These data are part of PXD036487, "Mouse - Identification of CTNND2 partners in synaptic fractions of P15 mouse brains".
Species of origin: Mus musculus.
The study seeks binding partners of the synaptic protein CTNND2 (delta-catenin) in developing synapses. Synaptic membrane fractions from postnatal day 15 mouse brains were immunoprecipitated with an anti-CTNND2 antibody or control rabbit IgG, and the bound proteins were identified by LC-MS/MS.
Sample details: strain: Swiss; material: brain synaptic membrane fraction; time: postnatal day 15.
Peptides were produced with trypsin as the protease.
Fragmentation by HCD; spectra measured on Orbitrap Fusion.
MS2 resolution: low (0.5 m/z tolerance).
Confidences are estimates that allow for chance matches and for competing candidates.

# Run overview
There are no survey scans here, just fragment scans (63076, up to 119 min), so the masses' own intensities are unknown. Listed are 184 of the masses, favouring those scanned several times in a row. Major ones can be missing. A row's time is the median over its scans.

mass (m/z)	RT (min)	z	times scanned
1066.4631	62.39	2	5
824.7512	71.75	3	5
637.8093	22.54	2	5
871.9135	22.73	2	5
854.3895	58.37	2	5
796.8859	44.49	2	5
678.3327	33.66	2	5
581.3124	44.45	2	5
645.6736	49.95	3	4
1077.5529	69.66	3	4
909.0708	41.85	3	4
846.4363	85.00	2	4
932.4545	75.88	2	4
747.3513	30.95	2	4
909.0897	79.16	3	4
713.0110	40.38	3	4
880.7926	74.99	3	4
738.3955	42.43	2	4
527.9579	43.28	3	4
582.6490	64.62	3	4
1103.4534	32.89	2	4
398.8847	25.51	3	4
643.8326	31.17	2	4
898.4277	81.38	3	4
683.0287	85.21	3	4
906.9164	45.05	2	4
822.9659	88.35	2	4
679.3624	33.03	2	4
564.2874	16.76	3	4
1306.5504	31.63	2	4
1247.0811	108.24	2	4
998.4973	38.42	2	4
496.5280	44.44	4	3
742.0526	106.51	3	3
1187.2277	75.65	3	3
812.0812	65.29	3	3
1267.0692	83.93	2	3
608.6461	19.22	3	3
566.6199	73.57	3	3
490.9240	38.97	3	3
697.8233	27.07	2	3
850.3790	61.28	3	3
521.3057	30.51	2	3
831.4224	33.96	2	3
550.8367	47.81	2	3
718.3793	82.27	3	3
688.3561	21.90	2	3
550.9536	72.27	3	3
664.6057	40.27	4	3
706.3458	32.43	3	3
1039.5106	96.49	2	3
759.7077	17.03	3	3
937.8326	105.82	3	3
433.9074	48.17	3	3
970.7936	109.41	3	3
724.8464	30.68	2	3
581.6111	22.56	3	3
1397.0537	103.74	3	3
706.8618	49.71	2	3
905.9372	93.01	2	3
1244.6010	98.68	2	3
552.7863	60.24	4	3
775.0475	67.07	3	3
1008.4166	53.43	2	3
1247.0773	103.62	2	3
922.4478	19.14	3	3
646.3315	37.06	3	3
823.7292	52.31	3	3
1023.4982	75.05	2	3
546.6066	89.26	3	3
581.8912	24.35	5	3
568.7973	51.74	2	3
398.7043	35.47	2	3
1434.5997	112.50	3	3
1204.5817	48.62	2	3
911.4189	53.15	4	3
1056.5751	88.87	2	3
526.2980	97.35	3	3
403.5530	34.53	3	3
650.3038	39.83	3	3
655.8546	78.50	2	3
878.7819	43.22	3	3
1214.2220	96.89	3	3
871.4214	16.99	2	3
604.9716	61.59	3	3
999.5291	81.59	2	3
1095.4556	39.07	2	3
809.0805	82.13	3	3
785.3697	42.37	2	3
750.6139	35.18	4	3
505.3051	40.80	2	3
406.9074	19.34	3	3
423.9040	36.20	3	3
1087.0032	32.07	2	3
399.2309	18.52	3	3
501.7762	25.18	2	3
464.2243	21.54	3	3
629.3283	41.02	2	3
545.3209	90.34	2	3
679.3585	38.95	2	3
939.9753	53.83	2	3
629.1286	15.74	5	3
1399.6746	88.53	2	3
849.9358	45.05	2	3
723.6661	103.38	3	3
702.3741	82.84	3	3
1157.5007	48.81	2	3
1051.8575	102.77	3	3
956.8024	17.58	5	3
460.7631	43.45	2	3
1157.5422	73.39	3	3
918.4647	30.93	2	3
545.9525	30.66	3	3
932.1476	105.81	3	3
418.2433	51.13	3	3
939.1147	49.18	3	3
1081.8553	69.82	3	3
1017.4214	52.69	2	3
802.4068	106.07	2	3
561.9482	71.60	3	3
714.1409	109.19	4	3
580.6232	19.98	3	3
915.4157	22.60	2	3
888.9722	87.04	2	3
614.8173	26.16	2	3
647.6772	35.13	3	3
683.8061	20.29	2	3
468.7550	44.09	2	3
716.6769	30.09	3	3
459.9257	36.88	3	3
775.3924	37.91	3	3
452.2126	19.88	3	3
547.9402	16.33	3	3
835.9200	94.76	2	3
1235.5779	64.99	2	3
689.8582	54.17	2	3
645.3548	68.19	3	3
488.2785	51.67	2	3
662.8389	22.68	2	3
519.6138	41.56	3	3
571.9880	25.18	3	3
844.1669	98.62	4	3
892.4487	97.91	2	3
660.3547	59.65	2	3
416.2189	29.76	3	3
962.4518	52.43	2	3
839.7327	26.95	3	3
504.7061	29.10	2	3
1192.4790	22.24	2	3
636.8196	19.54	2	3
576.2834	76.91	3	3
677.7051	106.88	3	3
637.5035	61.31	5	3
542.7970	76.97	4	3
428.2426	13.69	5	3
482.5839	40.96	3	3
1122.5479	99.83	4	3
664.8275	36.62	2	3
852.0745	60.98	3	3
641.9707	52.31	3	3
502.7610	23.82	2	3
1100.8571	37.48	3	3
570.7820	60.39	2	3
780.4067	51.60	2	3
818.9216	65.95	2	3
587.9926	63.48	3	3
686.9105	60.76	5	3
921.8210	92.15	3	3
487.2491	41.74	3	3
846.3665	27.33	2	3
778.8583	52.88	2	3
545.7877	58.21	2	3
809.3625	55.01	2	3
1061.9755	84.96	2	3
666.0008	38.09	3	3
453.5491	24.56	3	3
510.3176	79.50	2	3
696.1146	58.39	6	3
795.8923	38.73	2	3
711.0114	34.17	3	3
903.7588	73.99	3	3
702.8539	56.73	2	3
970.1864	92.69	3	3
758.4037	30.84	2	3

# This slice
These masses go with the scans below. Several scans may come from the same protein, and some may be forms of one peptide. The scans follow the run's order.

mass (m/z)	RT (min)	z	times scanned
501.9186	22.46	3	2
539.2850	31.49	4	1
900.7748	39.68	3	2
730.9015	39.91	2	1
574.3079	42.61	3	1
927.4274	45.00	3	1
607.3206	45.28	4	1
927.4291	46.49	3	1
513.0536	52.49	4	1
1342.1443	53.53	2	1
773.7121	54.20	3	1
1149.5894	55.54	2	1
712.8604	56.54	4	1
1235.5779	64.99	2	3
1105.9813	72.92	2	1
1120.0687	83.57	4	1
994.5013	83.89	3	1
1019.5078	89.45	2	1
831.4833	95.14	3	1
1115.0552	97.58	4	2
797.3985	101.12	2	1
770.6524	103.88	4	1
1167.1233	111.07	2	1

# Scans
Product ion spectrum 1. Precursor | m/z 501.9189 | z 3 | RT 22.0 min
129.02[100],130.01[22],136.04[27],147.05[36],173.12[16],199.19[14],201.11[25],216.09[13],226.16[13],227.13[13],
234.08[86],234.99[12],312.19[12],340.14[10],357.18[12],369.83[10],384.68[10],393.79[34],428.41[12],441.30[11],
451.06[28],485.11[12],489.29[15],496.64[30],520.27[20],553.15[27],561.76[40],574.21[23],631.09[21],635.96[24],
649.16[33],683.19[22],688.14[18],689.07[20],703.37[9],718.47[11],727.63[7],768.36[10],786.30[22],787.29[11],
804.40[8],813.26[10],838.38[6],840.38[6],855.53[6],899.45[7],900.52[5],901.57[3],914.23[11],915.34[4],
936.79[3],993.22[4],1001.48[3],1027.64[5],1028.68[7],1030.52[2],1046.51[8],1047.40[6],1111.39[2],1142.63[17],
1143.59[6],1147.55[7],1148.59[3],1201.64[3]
Peak labels:
147.05 y1
234.08 y2
520.27 y5
649.16 y6
786.30 y7
393.79 y7++
899.45 y8
1046.51 y9
1147.55 y10
574.21 y10++
631.09 y11++
688.14 y12++
357.18 b3
718.47 b6
855.53 b7
428.41 b7++
635.96 b11++
129.02 y1-H2O
384.68 y7-H2O++
226.16 b2-H2O
340.14 b3-NH3
838.38 b7-NH3
216.09 a2 or y2-H2O
441.30 y8-H2O++ or b4-NH3
787.29 y7 isotope
900.52 y8 isotope
1047.40 y9 isotope
1148.59 y10 isotope
Peptide call: KDLTFLHEGNDSK 99%

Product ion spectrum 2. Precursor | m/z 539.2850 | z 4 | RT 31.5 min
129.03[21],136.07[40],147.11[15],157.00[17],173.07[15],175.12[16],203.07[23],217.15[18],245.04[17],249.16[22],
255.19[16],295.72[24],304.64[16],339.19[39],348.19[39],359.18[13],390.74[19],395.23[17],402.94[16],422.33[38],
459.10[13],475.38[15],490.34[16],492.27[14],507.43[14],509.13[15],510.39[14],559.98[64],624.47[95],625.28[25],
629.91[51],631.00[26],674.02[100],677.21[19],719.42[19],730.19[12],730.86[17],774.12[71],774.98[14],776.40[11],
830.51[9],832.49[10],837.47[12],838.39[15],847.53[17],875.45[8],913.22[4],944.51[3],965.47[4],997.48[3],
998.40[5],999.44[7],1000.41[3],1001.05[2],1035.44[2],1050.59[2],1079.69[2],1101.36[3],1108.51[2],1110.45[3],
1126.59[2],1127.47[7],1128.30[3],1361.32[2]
Peak labels:
175.12 y1
402.94 y7++
559.98 y10++
624.47 y11++
674.02 y12++
730.86 y13++
774.12 y14++
422.33 b3
509.13 b4
255.19 b4++
304.64 b5++
348.19 b6++
157.00 y1-H2O
507.43 y9-H2O++
492.27 b4-NH3
677.21 b6-H2O
Peptide call: QRHSVSIVESNLGVGRMER 99%

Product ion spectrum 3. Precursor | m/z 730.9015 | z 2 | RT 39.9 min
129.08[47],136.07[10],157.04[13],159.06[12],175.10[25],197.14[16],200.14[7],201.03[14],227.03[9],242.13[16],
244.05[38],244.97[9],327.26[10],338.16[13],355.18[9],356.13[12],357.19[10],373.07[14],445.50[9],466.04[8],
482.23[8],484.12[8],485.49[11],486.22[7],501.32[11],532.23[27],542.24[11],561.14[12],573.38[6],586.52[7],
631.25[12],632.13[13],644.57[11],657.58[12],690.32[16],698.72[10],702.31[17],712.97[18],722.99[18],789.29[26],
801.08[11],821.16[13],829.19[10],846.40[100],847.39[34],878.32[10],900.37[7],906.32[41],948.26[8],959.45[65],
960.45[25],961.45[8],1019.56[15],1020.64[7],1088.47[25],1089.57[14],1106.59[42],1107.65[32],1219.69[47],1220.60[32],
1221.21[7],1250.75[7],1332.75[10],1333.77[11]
Peak labels:
175.10 y1
561.14 y5
690.32 y6
906.32 y8
1019.56 y9
1106.59 y10
1219.69 y11
1332.75 y12
242.13 b2
355.18 b3
900.37 b8
157.04 y1-H2O
486.22 y4-H2O
1088.47 y10-H2O
338.16 b3-NH3
327.26 a3
1020.64 y9 isotope
1089.57 y10-H2O isotope
1107.65 y10 isotope
1220.60 y11 isotope
Peptide call: KILSLSEEGSLER 99%

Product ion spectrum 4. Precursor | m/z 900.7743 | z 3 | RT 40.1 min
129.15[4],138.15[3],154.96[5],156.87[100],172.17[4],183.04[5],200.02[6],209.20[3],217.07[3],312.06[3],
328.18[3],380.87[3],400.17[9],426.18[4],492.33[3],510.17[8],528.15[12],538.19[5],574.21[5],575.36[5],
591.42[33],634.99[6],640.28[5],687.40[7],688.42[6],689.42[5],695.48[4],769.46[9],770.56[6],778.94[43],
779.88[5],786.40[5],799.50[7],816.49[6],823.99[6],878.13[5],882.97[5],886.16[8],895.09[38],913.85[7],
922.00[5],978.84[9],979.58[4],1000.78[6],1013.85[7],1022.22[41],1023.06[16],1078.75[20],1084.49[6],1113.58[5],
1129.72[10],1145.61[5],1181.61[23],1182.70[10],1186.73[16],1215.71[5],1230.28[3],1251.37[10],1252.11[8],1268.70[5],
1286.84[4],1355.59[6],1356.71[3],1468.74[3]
Peak labels:
400.17 y3
574.21 y5
1084.49 y10
1181.61 y11
634.99 y12++
1355.59 y13
1468.74 y14
978.84 y19++
1022.22 y20++
1078.75 y21++
1186.73 y23++
1251.37 y24++
1286.84 y25++
200.02 b2
183.04 b2-NH3
312.06 b3-NH3
426.18 b4-H2O
528.15 b5-NH3
640.28 b6-H2O
172.17 a2
591.42 y11++ or y17+++
895.09 precursor-H2O+++
1182.70 y11 isotope
1356.71 y13 isotope
Peptide call: QAEDTISNASSQLSSPPTSPQSSPRK 99%

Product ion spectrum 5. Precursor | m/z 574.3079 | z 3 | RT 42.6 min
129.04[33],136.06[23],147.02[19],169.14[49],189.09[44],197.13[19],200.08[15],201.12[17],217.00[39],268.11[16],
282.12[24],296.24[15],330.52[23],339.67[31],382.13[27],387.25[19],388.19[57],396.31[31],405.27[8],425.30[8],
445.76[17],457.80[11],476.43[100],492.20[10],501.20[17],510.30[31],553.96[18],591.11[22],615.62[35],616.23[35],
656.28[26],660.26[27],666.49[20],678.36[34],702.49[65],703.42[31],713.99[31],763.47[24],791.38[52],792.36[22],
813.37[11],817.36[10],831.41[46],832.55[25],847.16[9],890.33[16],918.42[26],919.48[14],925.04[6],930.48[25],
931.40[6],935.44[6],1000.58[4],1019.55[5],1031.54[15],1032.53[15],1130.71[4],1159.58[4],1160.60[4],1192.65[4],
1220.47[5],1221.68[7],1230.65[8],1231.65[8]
Peak labels:
388.19 y4
501.20 y5
702.49 y7
831.41 y8
930.48 y9
1130.71 y11
615.62 y12++
268.11 b2
405.27 b3
492.20 b4
296.24 b5++
678.36 b6
339.67 b6++
791.38 b7
396.31 b7++
890.33 b8
445.76 b8++
1019.55 b9
510.30 b9++
553.96 b10++
1220.47 b11
813.37 y8-H2O
660.26 b6-H2O
387.25 b3-H2O or b7-H2O++
703.42 y7 isotope
792.36 b7 isotope
832.55 y8 isotope
931.40 y9 isotope
Peptide call: (pyro)-QRHSVSIVESNLGVGR 99%

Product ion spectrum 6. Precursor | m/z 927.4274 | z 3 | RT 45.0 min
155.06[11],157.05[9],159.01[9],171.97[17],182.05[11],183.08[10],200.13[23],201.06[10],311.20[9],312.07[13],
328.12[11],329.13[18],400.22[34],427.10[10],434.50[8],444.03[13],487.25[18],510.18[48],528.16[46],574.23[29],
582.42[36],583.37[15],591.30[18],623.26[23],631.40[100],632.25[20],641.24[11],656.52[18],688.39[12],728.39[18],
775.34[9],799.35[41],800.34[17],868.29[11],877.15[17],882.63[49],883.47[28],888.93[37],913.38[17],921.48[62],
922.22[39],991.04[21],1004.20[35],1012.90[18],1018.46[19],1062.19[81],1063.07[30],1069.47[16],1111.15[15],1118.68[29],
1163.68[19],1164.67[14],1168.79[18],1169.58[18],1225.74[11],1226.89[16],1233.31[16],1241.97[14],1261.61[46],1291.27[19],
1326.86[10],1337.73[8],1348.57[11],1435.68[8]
Against scan 4, the neutral mass is about 79.96 Da heavier. Shared peaks include that scan's b2, y3 and y5. Shifted by that mass, divided by the ion's charge: that scan's y11 to 1261.61, y13 to 1435.68, y19++ to 1018.46, y20++ to 1062.19, y21++ to 1118.68.
Peak labels:
400.22 y3
487.25 y4
574.23 y5
799.35 y7
1261.61 y11
631.40 y11++
1348.57 y12
1435.68 y13
775.34 y14++
882.63 y16++
1018.46 y19++
1062.19 y20++
1118.68 y21++
1226.89 y23++
1291.27 y24++
1326.86 y25++
200.13 b2
329.13 b3
444.03 b4
868.29 y8-H3PO4
1163.68 y11-H3PO4
582.42 y11-H3PO4++
1337.73 y13-H3PO4
877.15 y17-H3PO4++
1069.47 y21-H3PO4++
182.05 b2-H2O
311.20 b3-H2O
312.07 b3-NH3
427.10 b4-NH3
528.16 b5-NH3
913.38 b9-NH3
991.04 b20-H3PO4++
171.97 a2
641.24 b6-NH3 or y18+++
921.48 precursor-H2O+++
800.34 y7 isotope
Peptide call: QAEDTISNASSQLSSPPTS(ph)PQSSPRK 95%

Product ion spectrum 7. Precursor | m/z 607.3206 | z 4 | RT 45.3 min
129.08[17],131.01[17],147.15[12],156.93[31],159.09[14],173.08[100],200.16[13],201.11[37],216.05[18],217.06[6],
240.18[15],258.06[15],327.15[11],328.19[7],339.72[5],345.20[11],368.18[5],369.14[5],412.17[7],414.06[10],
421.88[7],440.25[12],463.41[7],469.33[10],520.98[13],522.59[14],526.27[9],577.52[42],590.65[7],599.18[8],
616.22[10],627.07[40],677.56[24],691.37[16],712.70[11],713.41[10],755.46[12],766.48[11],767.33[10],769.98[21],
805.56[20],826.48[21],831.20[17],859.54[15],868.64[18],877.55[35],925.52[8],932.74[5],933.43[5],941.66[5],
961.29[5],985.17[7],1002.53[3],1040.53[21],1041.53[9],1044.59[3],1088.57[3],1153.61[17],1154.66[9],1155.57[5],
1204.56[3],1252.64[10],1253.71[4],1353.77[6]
Peak labels:
147.15 y1
412.17 y3
469.33 y4
526.27 y5
755.46 y7
826.48 y8
925.52 y9
463.41 y9++
1040.53 y10
520.98 y10++
1153.61 y11
577.52 y11++
1252.64 y12
627.07 y12++
1353.77 y13
677.56 y13++
712.70 y14++
769.98 y15++
805.56 y16++
877.55 y18++
941.66 y19++
985.17 y20++
201.11 b2
258.06 b3
345.20 b4
1002.53 b11
129.08 y1-H2O
868.64 y18-H2O++
240.18 b3-H2O
327.15 b4-H2O
440.25 b5-H2O
173.08 a2
1154.66 y11 isotope
1253.71 y12 isotope
Peptide call: SLGSLSQGSANATVLDVAQTGGHKK 99%

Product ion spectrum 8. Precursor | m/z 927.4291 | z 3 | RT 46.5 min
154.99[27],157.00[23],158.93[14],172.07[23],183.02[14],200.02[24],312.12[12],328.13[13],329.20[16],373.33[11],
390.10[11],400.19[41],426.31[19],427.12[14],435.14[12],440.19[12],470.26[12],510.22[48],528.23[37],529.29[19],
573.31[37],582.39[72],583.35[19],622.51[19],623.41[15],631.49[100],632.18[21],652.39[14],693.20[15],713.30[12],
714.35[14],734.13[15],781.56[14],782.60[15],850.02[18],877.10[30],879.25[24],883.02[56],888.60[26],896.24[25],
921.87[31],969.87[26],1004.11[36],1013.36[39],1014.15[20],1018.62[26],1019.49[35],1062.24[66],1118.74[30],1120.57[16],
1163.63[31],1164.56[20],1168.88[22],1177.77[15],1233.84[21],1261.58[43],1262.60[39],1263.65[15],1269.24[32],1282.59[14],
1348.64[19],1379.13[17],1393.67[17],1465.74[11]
The same precursor as scan 6. A modification may sit on another residue here, which would move the fragments between the two sites. Recurring here: that scan's b3, y3, y11, y11++, y12, y19++, y20++ and y21++.
Peak labels:
400.19 y3
879.25 y7
440.19 y7++
1261.58 y11
631.49 y11++
1348.64 y12
1018.62 y19++
1062.24 y20++
1118.74 y21++
1168.88 y22++
200.02 b2
329.20 b3
373.33 b7++
1163.63 y11-H3PO4
582.39 y11-H3PO4++
877.10 y17-H3PO4++
1177.77 y23-H3PO4++
183.02 b2-NH3
312.12 b3-NH3
172.07 a2
1262.60 y11 isotope
Peptide call: QAEDTISNASSQLSSPPTSPQSS(ph)PRK 85% / QAEDTISNASSQLSSPPTSPQS(ph)SPRK 10%
These differ only in where the modification sits.

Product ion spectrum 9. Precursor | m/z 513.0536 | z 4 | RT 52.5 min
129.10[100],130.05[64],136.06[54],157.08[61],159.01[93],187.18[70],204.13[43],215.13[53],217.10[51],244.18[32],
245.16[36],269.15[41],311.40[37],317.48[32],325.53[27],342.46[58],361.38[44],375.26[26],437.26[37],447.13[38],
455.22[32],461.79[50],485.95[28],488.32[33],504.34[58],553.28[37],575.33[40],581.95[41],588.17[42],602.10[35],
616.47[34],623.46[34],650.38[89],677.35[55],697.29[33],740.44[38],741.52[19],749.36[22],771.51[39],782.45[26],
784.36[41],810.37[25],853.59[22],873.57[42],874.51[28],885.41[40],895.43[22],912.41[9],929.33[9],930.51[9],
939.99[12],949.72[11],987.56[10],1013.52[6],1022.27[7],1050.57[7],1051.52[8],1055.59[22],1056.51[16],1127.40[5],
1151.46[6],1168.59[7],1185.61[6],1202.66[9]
Peak labels:
771.51 y7
885.41 y8
1055.59 y10
1202.66 y11
602.10 y11++
650.38 y12++
504.34 y14+++
749.36 b7
375.26 b7++
1050.57 b10
129.10 y1-H2O
1185.61 y11-NH3
1056.51 y10 isotope
Peptide call: VPVKDLPPFGINSPQALKK selected as M+1 99%

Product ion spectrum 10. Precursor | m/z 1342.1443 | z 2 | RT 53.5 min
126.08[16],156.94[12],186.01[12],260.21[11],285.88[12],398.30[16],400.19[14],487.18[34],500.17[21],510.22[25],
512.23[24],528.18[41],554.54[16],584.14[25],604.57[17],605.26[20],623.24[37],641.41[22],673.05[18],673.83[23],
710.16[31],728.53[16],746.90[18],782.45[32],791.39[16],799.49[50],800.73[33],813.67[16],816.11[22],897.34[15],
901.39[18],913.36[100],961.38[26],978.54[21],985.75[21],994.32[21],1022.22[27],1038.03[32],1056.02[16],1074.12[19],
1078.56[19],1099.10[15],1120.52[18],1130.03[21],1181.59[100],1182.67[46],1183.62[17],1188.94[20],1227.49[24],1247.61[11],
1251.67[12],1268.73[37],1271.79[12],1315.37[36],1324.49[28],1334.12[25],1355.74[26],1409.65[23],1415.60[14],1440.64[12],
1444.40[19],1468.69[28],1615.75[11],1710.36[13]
Against scan 4, the neutral mass is about 17.03 Da lighter. Recurring here: that scan's y3, y11, y13, y14, y19++, y20++ and y21++.
Peak labels:
400.19 y3
487.18 y4
799.49 y7
1181.59 y11
1268.73 y12
1355.74 y13
1468.69 y14
978.54 y19++
1022.22 y20++
1078.56 y21++
528.18 b5
641.41 b6
728.53 b7
913.36 b9
1415.60 b14
782.45 y7-NH3
510.22 b5-H2O
623.24 b6-H2O
710.16 b7-H2O
500.17 a5
1182.67 y11 isotope
Peptide call: (pyro)-QAEDTISNASSQLSSPPTSPQSSPRK 90%

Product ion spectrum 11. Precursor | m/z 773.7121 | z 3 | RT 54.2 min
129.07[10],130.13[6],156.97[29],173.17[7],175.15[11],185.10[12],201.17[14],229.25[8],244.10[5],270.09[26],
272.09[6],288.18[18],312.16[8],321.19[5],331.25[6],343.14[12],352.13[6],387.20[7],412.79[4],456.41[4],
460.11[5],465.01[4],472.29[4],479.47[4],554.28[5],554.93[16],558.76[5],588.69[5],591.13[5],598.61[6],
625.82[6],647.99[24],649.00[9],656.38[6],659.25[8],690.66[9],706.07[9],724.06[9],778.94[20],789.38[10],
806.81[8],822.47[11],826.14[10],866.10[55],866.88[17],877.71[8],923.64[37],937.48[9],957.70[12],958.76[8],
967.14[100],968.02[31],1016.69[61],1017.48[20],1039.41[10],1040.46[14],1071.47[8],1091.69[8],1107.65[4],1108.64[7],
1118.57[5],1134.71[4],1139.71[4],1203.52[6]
Peak labels:
331.25 y2
460.11 y3
1108.64 y9
554.93 y9++
647.99 y11++
778.94 y13++
822.47 y14++
866.10 y15++
923.64 y16++
967.14 y17++
1016.69 y18++
288.18 b3
387.20 b4
1091.69 y9-NH3
1107.65 y20-H2O++
270.09 b3-H2O
659.25 b7-NH3
156.97 b2-H2O or y1-H2O
175.15 y1 or b2
Peptide call: SSIVSN(deam)SSFDSVPVSLHDERR 90%

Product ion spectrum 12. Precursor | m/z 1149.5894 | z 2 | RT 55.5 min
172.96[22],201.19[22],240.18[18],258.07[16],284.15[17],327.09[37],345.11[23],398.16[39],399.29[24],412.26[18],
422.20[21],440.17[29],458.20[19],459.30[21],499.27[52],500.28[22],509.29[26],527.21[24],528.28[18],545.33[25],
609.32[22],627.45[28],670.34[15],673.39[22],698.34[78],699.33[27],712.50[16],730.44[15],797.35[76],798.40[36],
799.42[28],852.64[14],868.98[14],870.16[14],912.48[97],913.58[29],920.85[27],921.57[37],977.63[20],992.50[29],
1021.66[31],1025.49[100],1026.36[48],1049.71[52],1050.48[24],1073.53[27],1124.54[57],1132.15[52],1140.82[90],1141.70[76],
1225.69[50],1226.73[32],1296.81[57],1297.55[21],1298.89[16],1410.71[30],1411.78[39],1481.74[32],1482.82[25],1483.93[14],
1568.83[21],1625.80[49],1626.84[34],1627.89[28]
Compared with scan 7, this peptide measures about 128.09 Da lighter. Shared peaks include that scan's b2, b3 and b4. Shifted by that mass: scan 7's y3 to 284.15 (y2 here), y5 to 398.16 (y4 here), y7 to 627.45 (y6 here), y8 to 698.34 (y7 here), y9 to 797.35 (y8 here).
Peak labels:
284.15 y2
398.16 y4
499.27 y5
627.45 y6
698.34 y7
797.35 y8
912.48 y9
1025.49 y10
1124.54 y11
1225.69 y12
1296.81 y13
1410.71 y14
1481.74 y15
1568.83 y16
1625.80 y17
920.85 y19++
977.63 y20++
1049.71 y22++
201.19 b2
258.07 b3
345.11 b4
458.20 b5
545.33 b6
673.39 b7
730.44 b8
1073.53 b12
609.32 y6-H2O
240.18 b3-H2O
327.09 b4-H2O
440.17 b5-H2O
527.21 b6-H2O
172.96 a2
1140.82 precursor-H2O++
500.28 y5 isotope
699.33 y7 isotope
798.40 y8 isotope
913.58 y9 isotope
1026.36 y10 isotope
1226.73 y12 isotope
1482.82 y15 isotope
1626.84 y17 isotope
Peptide call: SLGSLSQGSANATVLDVAQTGGHK 99%

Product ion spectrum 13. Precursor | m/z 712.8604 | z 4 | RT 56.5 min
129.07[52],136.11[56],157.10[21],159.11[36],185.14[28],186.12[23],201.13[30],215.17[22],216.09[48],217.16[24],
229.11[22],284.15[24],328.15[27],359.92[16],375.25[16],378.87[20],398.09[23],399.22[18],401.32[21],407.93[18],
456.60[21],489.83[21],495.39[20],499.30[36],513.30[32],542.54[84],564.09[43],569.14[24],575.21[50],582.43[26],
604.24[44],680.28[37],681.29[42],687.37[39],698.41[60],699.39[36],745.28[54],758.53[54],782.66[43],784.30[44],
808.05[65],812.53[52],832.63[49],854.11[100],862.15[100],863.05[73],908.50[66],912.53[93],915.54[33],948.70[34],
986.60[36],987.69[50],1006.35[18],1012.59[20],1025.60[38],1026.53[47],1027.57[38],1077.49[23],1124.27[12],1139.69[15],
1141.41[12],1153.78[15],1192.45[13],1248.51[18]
Peak labels:
284.15 y2
398.09 y4
499.30 y5
698.41 y7
1025.60 y10
513.30 y10++
812.53 b15++
1026.53 b19++
129.07 y1-H2O
1077.49 b9-H2O
912.53 y9 or b17++
159.11 immonium W
Peptide call: KWRSLGS(ph)LSQGSANATVLDVAQTGGHK 25% / KWRSLGSLS(ph)QGSANATVLDVAQTGGHK 20% / KWRS(ph)LGSLSQGSANATVLDVAQTGGHK 15% / KWRSLGSLSQGS(ph)ANATVLDVAQTGGHK 15%
These differ only in where the modification sits.

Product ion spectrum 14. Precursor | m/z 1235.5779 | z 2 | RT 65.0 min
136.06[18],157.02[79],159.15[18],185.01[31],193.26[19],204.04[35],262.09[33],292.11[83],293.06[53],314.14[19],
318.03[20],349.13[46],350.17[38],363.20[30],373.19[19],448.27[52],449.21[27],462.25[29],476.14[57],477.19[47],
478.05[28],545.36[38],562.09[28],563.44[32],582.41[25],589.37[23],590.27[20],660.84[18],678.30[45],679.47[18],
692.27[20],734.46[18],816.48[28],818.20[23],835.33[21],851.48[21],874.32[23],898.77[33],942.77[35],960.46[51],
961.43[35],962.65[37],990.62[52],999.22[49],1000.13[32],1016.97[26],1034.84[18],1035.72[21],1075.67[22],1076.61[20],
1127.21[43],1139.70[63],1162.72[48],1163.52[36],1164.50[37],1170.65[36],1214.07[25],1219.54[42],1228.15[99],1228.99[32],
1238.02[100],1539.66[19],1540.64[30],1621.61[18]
Peak labels:
262.09 y2
349.13 y3
462.25 y4
678.30 y6
292.11 b3
476.14 b5
589.37 b6
157.02 y1-H2O
816.48 b9-H2O
136.06 immonium Y
679.47 y6 isotope
Peptide call: GYALALSGTVDNFSDSGHSEISSR 90%

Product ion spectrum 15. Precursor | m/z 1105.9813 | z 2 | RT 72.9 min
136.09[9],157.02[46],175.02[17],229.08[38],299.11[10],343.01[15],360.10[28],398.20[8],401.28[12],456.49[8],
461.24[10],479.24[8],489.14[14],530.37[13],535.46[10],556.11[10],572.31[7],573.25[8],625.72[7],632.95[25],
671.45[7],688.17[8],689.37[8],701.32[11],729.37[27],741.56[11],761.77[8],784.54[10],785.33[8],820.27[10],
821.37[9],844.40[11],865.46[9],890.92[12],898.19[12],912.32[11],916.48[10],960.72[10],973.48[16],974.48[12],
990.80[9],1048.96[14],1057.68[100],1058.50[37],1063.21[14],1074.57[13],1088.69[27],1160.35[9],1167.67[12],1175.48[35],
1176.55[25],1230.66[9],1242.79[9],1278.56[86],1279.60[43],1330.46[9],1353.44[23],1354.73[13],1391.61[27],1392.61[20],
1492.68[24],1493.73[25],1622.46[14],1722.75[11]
Peak labels:
175.02 y1
401.28 y3
530.37 y4
729.37 y6
844.40 y7
973.48 y8
1175.48 y10
1278.56 y11
1391.61 y12
1492.68 y13
1722.75 y15
1048.96 y18++
229.08 b2
360.10 b3
489.14 b4
820.27 b7
157.02 y1-H2O
343.01 b3-NH3
572.31 b5-H2O
573.25 b5-NH3
701.32 b6-H2O
916.48 b8-NH3
461.24 a4
974.48 y8 isotope
1176.55 y10 isotope
1279.60 y11 isotope
1392.61 y12 isotope
1493.73 y13 isotope
Peptide call: NNMETETLCSDEDAQELLR 99%

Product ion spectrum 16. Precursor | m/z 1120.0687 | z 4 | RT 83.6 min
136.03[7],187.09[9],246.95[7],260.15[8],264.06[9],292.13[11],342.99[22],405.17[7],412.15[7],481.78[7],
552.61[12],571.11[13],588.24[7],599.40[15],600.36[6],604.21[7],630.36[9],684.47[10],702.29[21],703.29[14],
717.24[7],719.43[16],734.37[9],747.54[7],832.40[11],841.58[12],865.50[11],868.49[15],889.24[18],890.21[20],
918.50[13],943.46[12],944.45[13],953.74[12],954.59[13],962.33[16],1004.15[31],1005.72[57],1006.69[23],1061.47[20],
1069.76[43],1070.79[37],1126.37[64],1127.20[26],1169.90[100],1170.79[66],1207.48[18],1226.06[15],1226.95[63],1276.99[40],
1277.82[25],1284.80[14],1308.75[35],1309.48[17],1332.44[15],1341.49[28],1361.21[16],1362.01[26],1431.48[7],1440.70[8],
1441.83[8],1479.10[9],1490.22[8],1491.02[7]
Peak labels:
342.99 y3
599.40 y5
868.49 y8
1207.48 y11
604.21 y11++
1005.72 y19++
1069.76 y20++
1126.37 y21++
1169.90 y22++
1226.06 y23++
1276.99 y24++
1440.70 y27++
1004.15 y28+++
292.13 b2
405.17 b3
719.43 b6
1431.48 y27-H2O++
588.24 b5-H2O
264.06 a2
136.03 immonium Y
600.36 y5 isotope
Peptide call: QYLSNLELEMDEESLQTLSLQCEPATSTLPKNPGDKKPVK selected as M+3 85%

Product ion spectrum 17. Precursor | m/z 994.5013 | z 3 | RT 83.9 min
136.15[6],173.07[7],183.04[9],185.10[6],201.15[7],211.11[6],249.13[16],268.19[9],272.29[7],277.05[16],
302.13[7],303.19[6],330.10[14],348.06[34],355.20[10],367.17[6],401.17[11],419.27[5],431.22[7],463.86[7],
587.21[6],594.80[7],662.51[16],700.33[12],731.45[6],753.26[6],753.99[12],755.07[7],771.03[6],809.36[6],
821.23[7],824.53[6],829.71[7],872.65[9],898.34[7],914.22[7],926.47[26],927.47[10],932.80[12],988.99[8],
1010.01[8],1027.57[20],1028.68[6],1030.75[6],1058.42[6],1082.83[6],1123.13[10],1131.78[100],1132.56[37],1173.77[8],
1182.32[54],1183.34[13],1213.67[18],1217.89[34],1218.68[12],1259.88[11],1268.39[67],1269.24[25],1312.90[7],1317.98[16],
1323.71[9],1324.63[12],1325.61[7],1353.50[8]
Peak labels:
431.22 y3
700.33 y6
926.47 y8
463.86 y8++
1027.57 y9
1213.67 y11
1131.78 y20++
1182.32 y21++
1217.89 y22++
1268.39 y23++
1317.98 y24++
1353.50 y25++
277.05 b2
348.06 b3
1324.63 b12
771.03 b14++
330.10 b3-H2O
249.13 a2
1010.01 y18-NH3++ or y18-H2O++
136.15 immonium Y
927.47 y8 isotope
1028.68 y9 isotope
1325.61 b12 isotope
Peptide call: EFAVTATPEQYSLCEVSVTPEGVIKQR 99%

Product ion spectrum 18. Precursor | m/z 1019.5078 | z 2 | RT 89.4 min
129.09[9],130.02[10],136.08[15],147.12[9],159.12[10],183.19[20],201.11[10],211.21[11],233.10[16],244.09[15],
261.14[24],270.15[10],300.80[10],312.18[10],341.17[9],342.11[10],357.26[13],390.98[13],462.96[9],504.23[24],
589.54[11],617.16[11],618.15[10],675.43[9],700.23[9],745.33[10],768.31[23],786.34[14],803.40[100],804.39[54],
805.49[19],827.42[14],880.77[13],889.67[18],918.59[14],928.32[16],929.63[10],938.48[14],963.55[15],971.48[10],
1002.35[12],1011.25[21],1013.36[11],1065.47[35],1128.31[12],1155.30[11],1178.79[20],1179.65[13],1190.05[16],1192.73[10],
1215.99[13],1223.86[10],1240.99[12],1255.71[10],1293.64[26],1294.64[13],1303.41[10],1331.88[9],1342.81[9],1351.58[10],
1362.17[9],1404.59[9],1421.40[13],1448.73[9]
Peak labels:
147.12 y1
803.40 y7
1065.47 y9
1293.64 y11
889.67 y15++
261.14 b2
504.23 b4
745.33 b6
129.09 y1-H2O
201.11 y2-NH3
786.34 y7-NH3
233.10 a2
804.39 y7 isotope
1294.64 y11 isotope
Peptide call: LFQDLQDLFDPSRNMAK 99%

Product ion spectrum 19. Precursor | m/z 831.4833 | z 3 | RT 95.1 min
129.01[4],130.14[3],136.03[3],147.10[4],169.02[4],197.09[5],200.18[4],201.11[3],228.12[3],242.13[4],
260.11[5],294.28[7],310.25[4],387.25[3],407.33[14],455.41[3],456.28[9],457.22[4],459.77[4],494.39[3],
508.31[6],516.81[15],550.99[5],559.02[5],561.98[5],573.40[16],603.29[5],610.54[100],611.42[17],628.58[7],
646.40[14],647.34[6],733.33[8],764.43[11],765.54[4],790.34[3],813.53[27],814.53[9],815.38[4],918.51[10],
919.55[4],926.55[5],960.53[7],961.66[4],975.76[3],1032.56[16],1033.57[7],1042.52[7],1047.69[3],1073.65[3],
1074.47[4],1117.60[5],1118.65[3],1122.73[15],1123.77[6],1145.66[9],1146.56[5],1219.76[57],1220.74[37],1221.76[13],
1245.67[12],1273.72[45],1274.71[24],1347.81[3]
Peak labels:
147.10 y1
260.11 y2
456.28 y4
603.29 y5
813.53 y7
407.33 y7++
926.55 y8
1122.73 y10
561.98 y10++
1219.76 y11
610.54 y11++
1347.81 y12
646.40 b5
733.33 b6
790.34 b7
918.51 b8
459.77 b8++
1032.56 b9
516.81 b9++
1145.66 b10
573.40 b10++
1273.72 b11
1245.67 a11
457.22 y4 isotope
647.34 b5 isotope
814.53 y7 isotope
919.55 b8 isotope
1033.57 b9 isotope
1123.77 y10 isotope
1146.56 b10 isotope
1220.74 y11 isotope
1274.71 b11 isotope
Peptide call: YRNVLSGQNLQPPVIPLFPVIK 99%

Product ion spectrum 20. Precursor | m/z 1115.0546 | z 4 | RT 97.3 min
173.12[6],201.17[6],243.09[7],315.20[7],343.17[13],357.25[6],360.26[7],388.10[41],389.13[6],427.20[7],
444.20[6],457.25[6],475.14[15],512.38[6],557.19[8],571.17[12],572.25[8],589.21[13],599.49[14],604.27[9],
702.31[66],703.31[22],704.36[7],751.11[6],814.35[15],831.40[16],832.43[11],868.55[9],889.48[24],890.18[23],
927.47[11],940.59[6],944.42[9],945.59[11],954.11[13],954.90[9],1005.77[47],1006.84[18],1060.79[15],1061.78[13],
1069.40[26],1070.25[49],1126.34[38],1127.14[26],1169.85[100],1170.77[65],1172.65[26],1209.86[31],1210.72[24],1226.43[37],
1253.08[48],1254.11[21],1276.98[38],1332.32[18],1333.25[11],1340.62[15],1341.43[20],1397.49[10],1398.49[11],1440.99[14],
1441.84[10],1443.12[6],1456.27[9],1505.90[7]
Peak labels:
343.17 y3
599.49 y5
868.55 y8
604.27 y11++
954.11 y18++
1005.77 y19++
1069.40 y20++
1126.34 y21++
751.11 y21+++
1169.85 y22++
1226.43 y23++
1276.98 y24++
1397.49 y26++
1440.99 y27++
1209.86 y33+++
1253.08 y34+++
388.10 b3
475.14 b4
589.21 b5
702.31 b6
831.40 b7
944.42 b8
457.25 b4-H2O
571.17 b5-H2O
814.35 b7-NH3
927.47 b8-NH3
360.26 a3
889.48 y17++ or b15++
1060.79 y20-H2O++ or b18++
1340.62 b23++ or y25++
389.13 b3 isotope
703.31 b6 isotope
832.43 b7 isotope
Peptide call: (pyro)-QYLSNLELEMDEESLQTLSLQCEPATSTLPKNPGDKKPVK 99%

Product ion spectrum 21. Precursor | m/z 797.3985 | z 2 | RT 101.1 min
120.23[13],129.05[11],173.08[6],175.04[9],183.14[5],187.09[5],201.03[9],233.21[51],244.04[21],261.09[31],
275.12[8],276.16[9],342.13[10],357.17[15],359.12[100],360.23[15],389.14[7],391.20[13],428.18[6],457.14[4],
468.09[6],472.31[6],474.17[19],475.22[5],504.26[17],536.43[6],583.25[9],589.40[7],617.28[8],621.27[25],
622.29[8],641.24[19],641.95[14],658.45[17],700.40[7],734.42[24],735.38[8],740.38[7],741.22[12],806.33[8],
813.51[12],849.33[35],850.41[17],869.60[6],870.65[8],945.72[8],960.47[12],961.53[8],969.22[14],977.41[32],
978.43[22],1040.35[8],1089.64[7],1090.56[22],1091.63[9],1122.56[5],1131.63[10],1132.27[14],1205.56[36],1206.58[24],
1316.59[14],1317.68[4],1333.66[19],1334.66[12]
Compared with scan 18, the neutral mass is about 444.22 Da lighter. Shared peaks include scan 18's b2 and b4. Shifted by that mass: scan 18's y7 to 359.12 (y3 here), y9 to 621.27 (y5 here), y11 to 849.33 (y7 here).
Peak labels:
175.04 y1
359.12 y3
474.17 y4
621.27 y5
734.42 y6
849.33 y7
977.41 y8
1090.56 y9
1205.56 y10
1333.66 y11
261.09 b2
389.14 b3
504.26 b4
617.28 b5
342.13 y3-NH3
457.14 y4-NH3
960.47 y8-NH3
1316.59 y11-NH3
658.45 y11-H2O++
233.21 a2
589.40 a5
360.23 y3 isotope
475.22 y4 isotope
622.29 y5 isotope
735.38 y6 isotope
850.41 y7 isotope
961.53 y8-NH3 isotope
978.43 y8 isotope
1091.63 y9 isotope
1206.58 y10 isotope
1317.68 y11-NH3 isotope
1334.66 y11 isotope
Peptide call: LFQDLQDLFDPSR 99%

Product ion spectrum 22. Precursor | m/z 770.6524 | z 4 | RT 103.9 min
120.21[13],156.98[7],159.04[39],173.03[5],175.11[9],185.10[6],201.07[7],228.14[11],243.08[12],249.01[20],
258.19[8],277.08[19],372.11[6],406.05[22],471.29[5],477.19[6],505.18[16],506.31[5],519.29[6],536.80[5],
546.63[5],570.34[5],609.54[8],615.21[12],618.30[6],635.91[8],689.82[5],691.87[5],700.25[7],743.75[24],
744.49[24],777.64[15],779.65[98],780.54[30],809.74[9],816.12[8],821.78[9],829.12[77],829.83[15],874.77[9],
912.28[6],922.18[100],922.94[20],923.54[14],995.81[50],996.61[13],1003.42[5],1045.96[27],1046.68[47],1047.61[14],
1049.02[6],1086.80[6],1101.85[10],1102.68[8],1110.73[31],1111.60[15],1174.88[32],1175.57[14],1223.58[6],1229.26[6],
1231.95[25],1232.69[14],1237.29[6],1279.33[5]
Peak labels:
175.11 y1
635.91 y10++
743.75 y12++
779.65 y13++
829.12 y14++
922.18 y15++
615.21 y15+++
995.81 y16++
1045.96 y17++
1110.73 y18++
1174.88 y19++
1231.95 y20++
821.78 y20+++
277.08 b2
406.05 b3
505.18 b4
618.30 b5
156.98 y1-H2O
1279.33 y21-H2O++
249.01 a2
477.19 a4
159.04 immonium W
506.31 b4 isotope
Peptide call: FEEVINQETFWVASEILRETNQLKR 99%

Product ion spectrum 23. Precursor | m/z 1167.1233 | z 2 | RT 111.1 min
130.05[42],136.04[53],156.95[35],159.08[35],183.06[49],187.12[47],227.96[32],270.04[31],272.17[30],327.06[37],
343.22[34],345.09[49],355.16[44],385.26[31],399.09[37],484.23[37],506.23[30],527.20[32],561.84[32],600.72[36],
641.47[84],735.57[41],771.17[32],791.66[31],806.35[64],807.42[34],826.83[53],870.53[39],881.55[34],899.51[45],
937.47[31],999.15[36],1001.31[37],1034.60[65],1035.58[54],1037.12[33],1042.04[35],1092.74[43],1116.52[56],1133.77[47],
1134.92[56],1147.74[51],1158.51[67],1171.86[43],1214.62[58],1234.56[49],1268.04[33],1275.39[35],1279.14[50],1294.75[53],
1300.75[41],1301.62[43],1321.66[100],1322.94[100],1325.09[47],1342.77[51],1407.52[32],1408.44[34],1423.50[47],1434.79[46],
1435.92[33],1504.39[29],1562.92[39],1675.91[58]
Peak labels:
506.23 y4
735.57 y6
806.35 y7
1034.60 y9
1133.77 y10
1234.56 y11
1321.66 y12
1434.79 y13
1562.92 y14
1675.91 y15
345.09 b3
899.51 b8
327.06 b3-H2O
527.20 b5-H2O
881.55 b8-H2O
1158.51 precursor-H2O++
807.42 y7 isotope
1035.58 y9 isotope
1435.92 y13 isotope
Peptide call: ESQISLLQLSTVEVATQLSMR 99%

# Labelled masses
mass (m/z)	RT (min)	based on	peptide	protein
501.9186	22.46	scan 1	KDLTFLHEGNDSK	Rapgef2
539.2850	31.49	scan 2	QRHSVSIVESNLGVGRMER	Rapgef2
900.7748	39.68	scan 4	QAEDTISNASSQLSSPPTSPQSSPRK	Rapgef2
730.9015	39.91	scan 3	KILSLSEEGSLER	Rapgef2
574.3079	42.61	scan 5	(pyro)-QRHSVSIVESNLGVGR	Rapgef2
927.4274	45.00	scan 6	QAEDTISNASSQLSSPPTS(ph)PQSSPRK	Rapgef2
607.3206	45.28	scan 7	SLGSLSQGSANATVLDVAQTGGHKK	Rapgef2
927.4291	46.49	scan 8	QAEDTISNASSQLSSPPTSPQSS(ph)PRK (site uncertain)	Rapgef2
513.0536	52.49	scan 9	VPVKDLPPFGINSPQALKK selected as M+1	Rapgef2
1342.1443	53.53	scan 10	(pyro)-QAEDTISNASSQLSSPPTSPQSSPRK	Rapgef2
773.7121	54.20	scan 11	SSIVSN(deam)SSFDSVPVSLHDERR	Rapgef2
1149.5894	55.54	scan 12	SLGSLSQGSANATVLDVAQTGGHK	Rapgef2
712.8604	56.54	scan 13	KWRSLGS(ph)LSQGSANATVLDVAQTGGHK (only a guess)	Rapgef2, if the peptide is right
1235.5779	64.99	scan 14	GYALALSGTVDNFSDSGHSEISSR	Rapgef2
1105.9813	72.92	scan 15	NNMETETLCSDEDAQELLR	Rapgef2
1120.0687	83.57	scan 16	QYLSNLELEMDEESLQTLSLQCEPATSTLPKNPGDKKPVK selected as M+3	Rapgef2
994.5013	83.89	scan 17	EFAVTATPEQYSLCEVSVTPEGVIKQR	Rapgef2
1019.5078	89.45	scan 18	LFQDLQDLFDPSRNMAK	Rapgef2
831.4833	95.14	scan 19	YRNVLSGQNLQPPVIPLFPVIK	Rapgef2
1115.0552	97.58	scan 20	(pyro)-QYLSNLELEMDEESLQTLSLQCEPATSTLPKNPGDKKPVK	Rapgef2
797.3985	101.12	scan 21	LFQDLQDLFDPSR	Rapgef2
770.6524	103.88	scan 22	FEEVINQETFWVASEILRETNQLKR	Rapgef2
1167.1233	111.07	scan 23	ESQISLLQLSTVEVATQLSMR	Rapgef2

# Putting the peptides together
- Scans 1, 2, 3, 4, 5, 6, 7, 8, 9, 10, 11, 12, 14, 15, 16, 17, 18, 19, 20, 21, 22 and 23: 18 peptides of Rap guanine nucleotide exchange factor 2 (Rapgef2, Q8CHG7). These scans cover residues 640-666, 689-728, 760-784, 836-887, 930-954, 979-1018, 1067-1097 and 1101-1190 of its 1496 residues. Scan 13 may belong here too.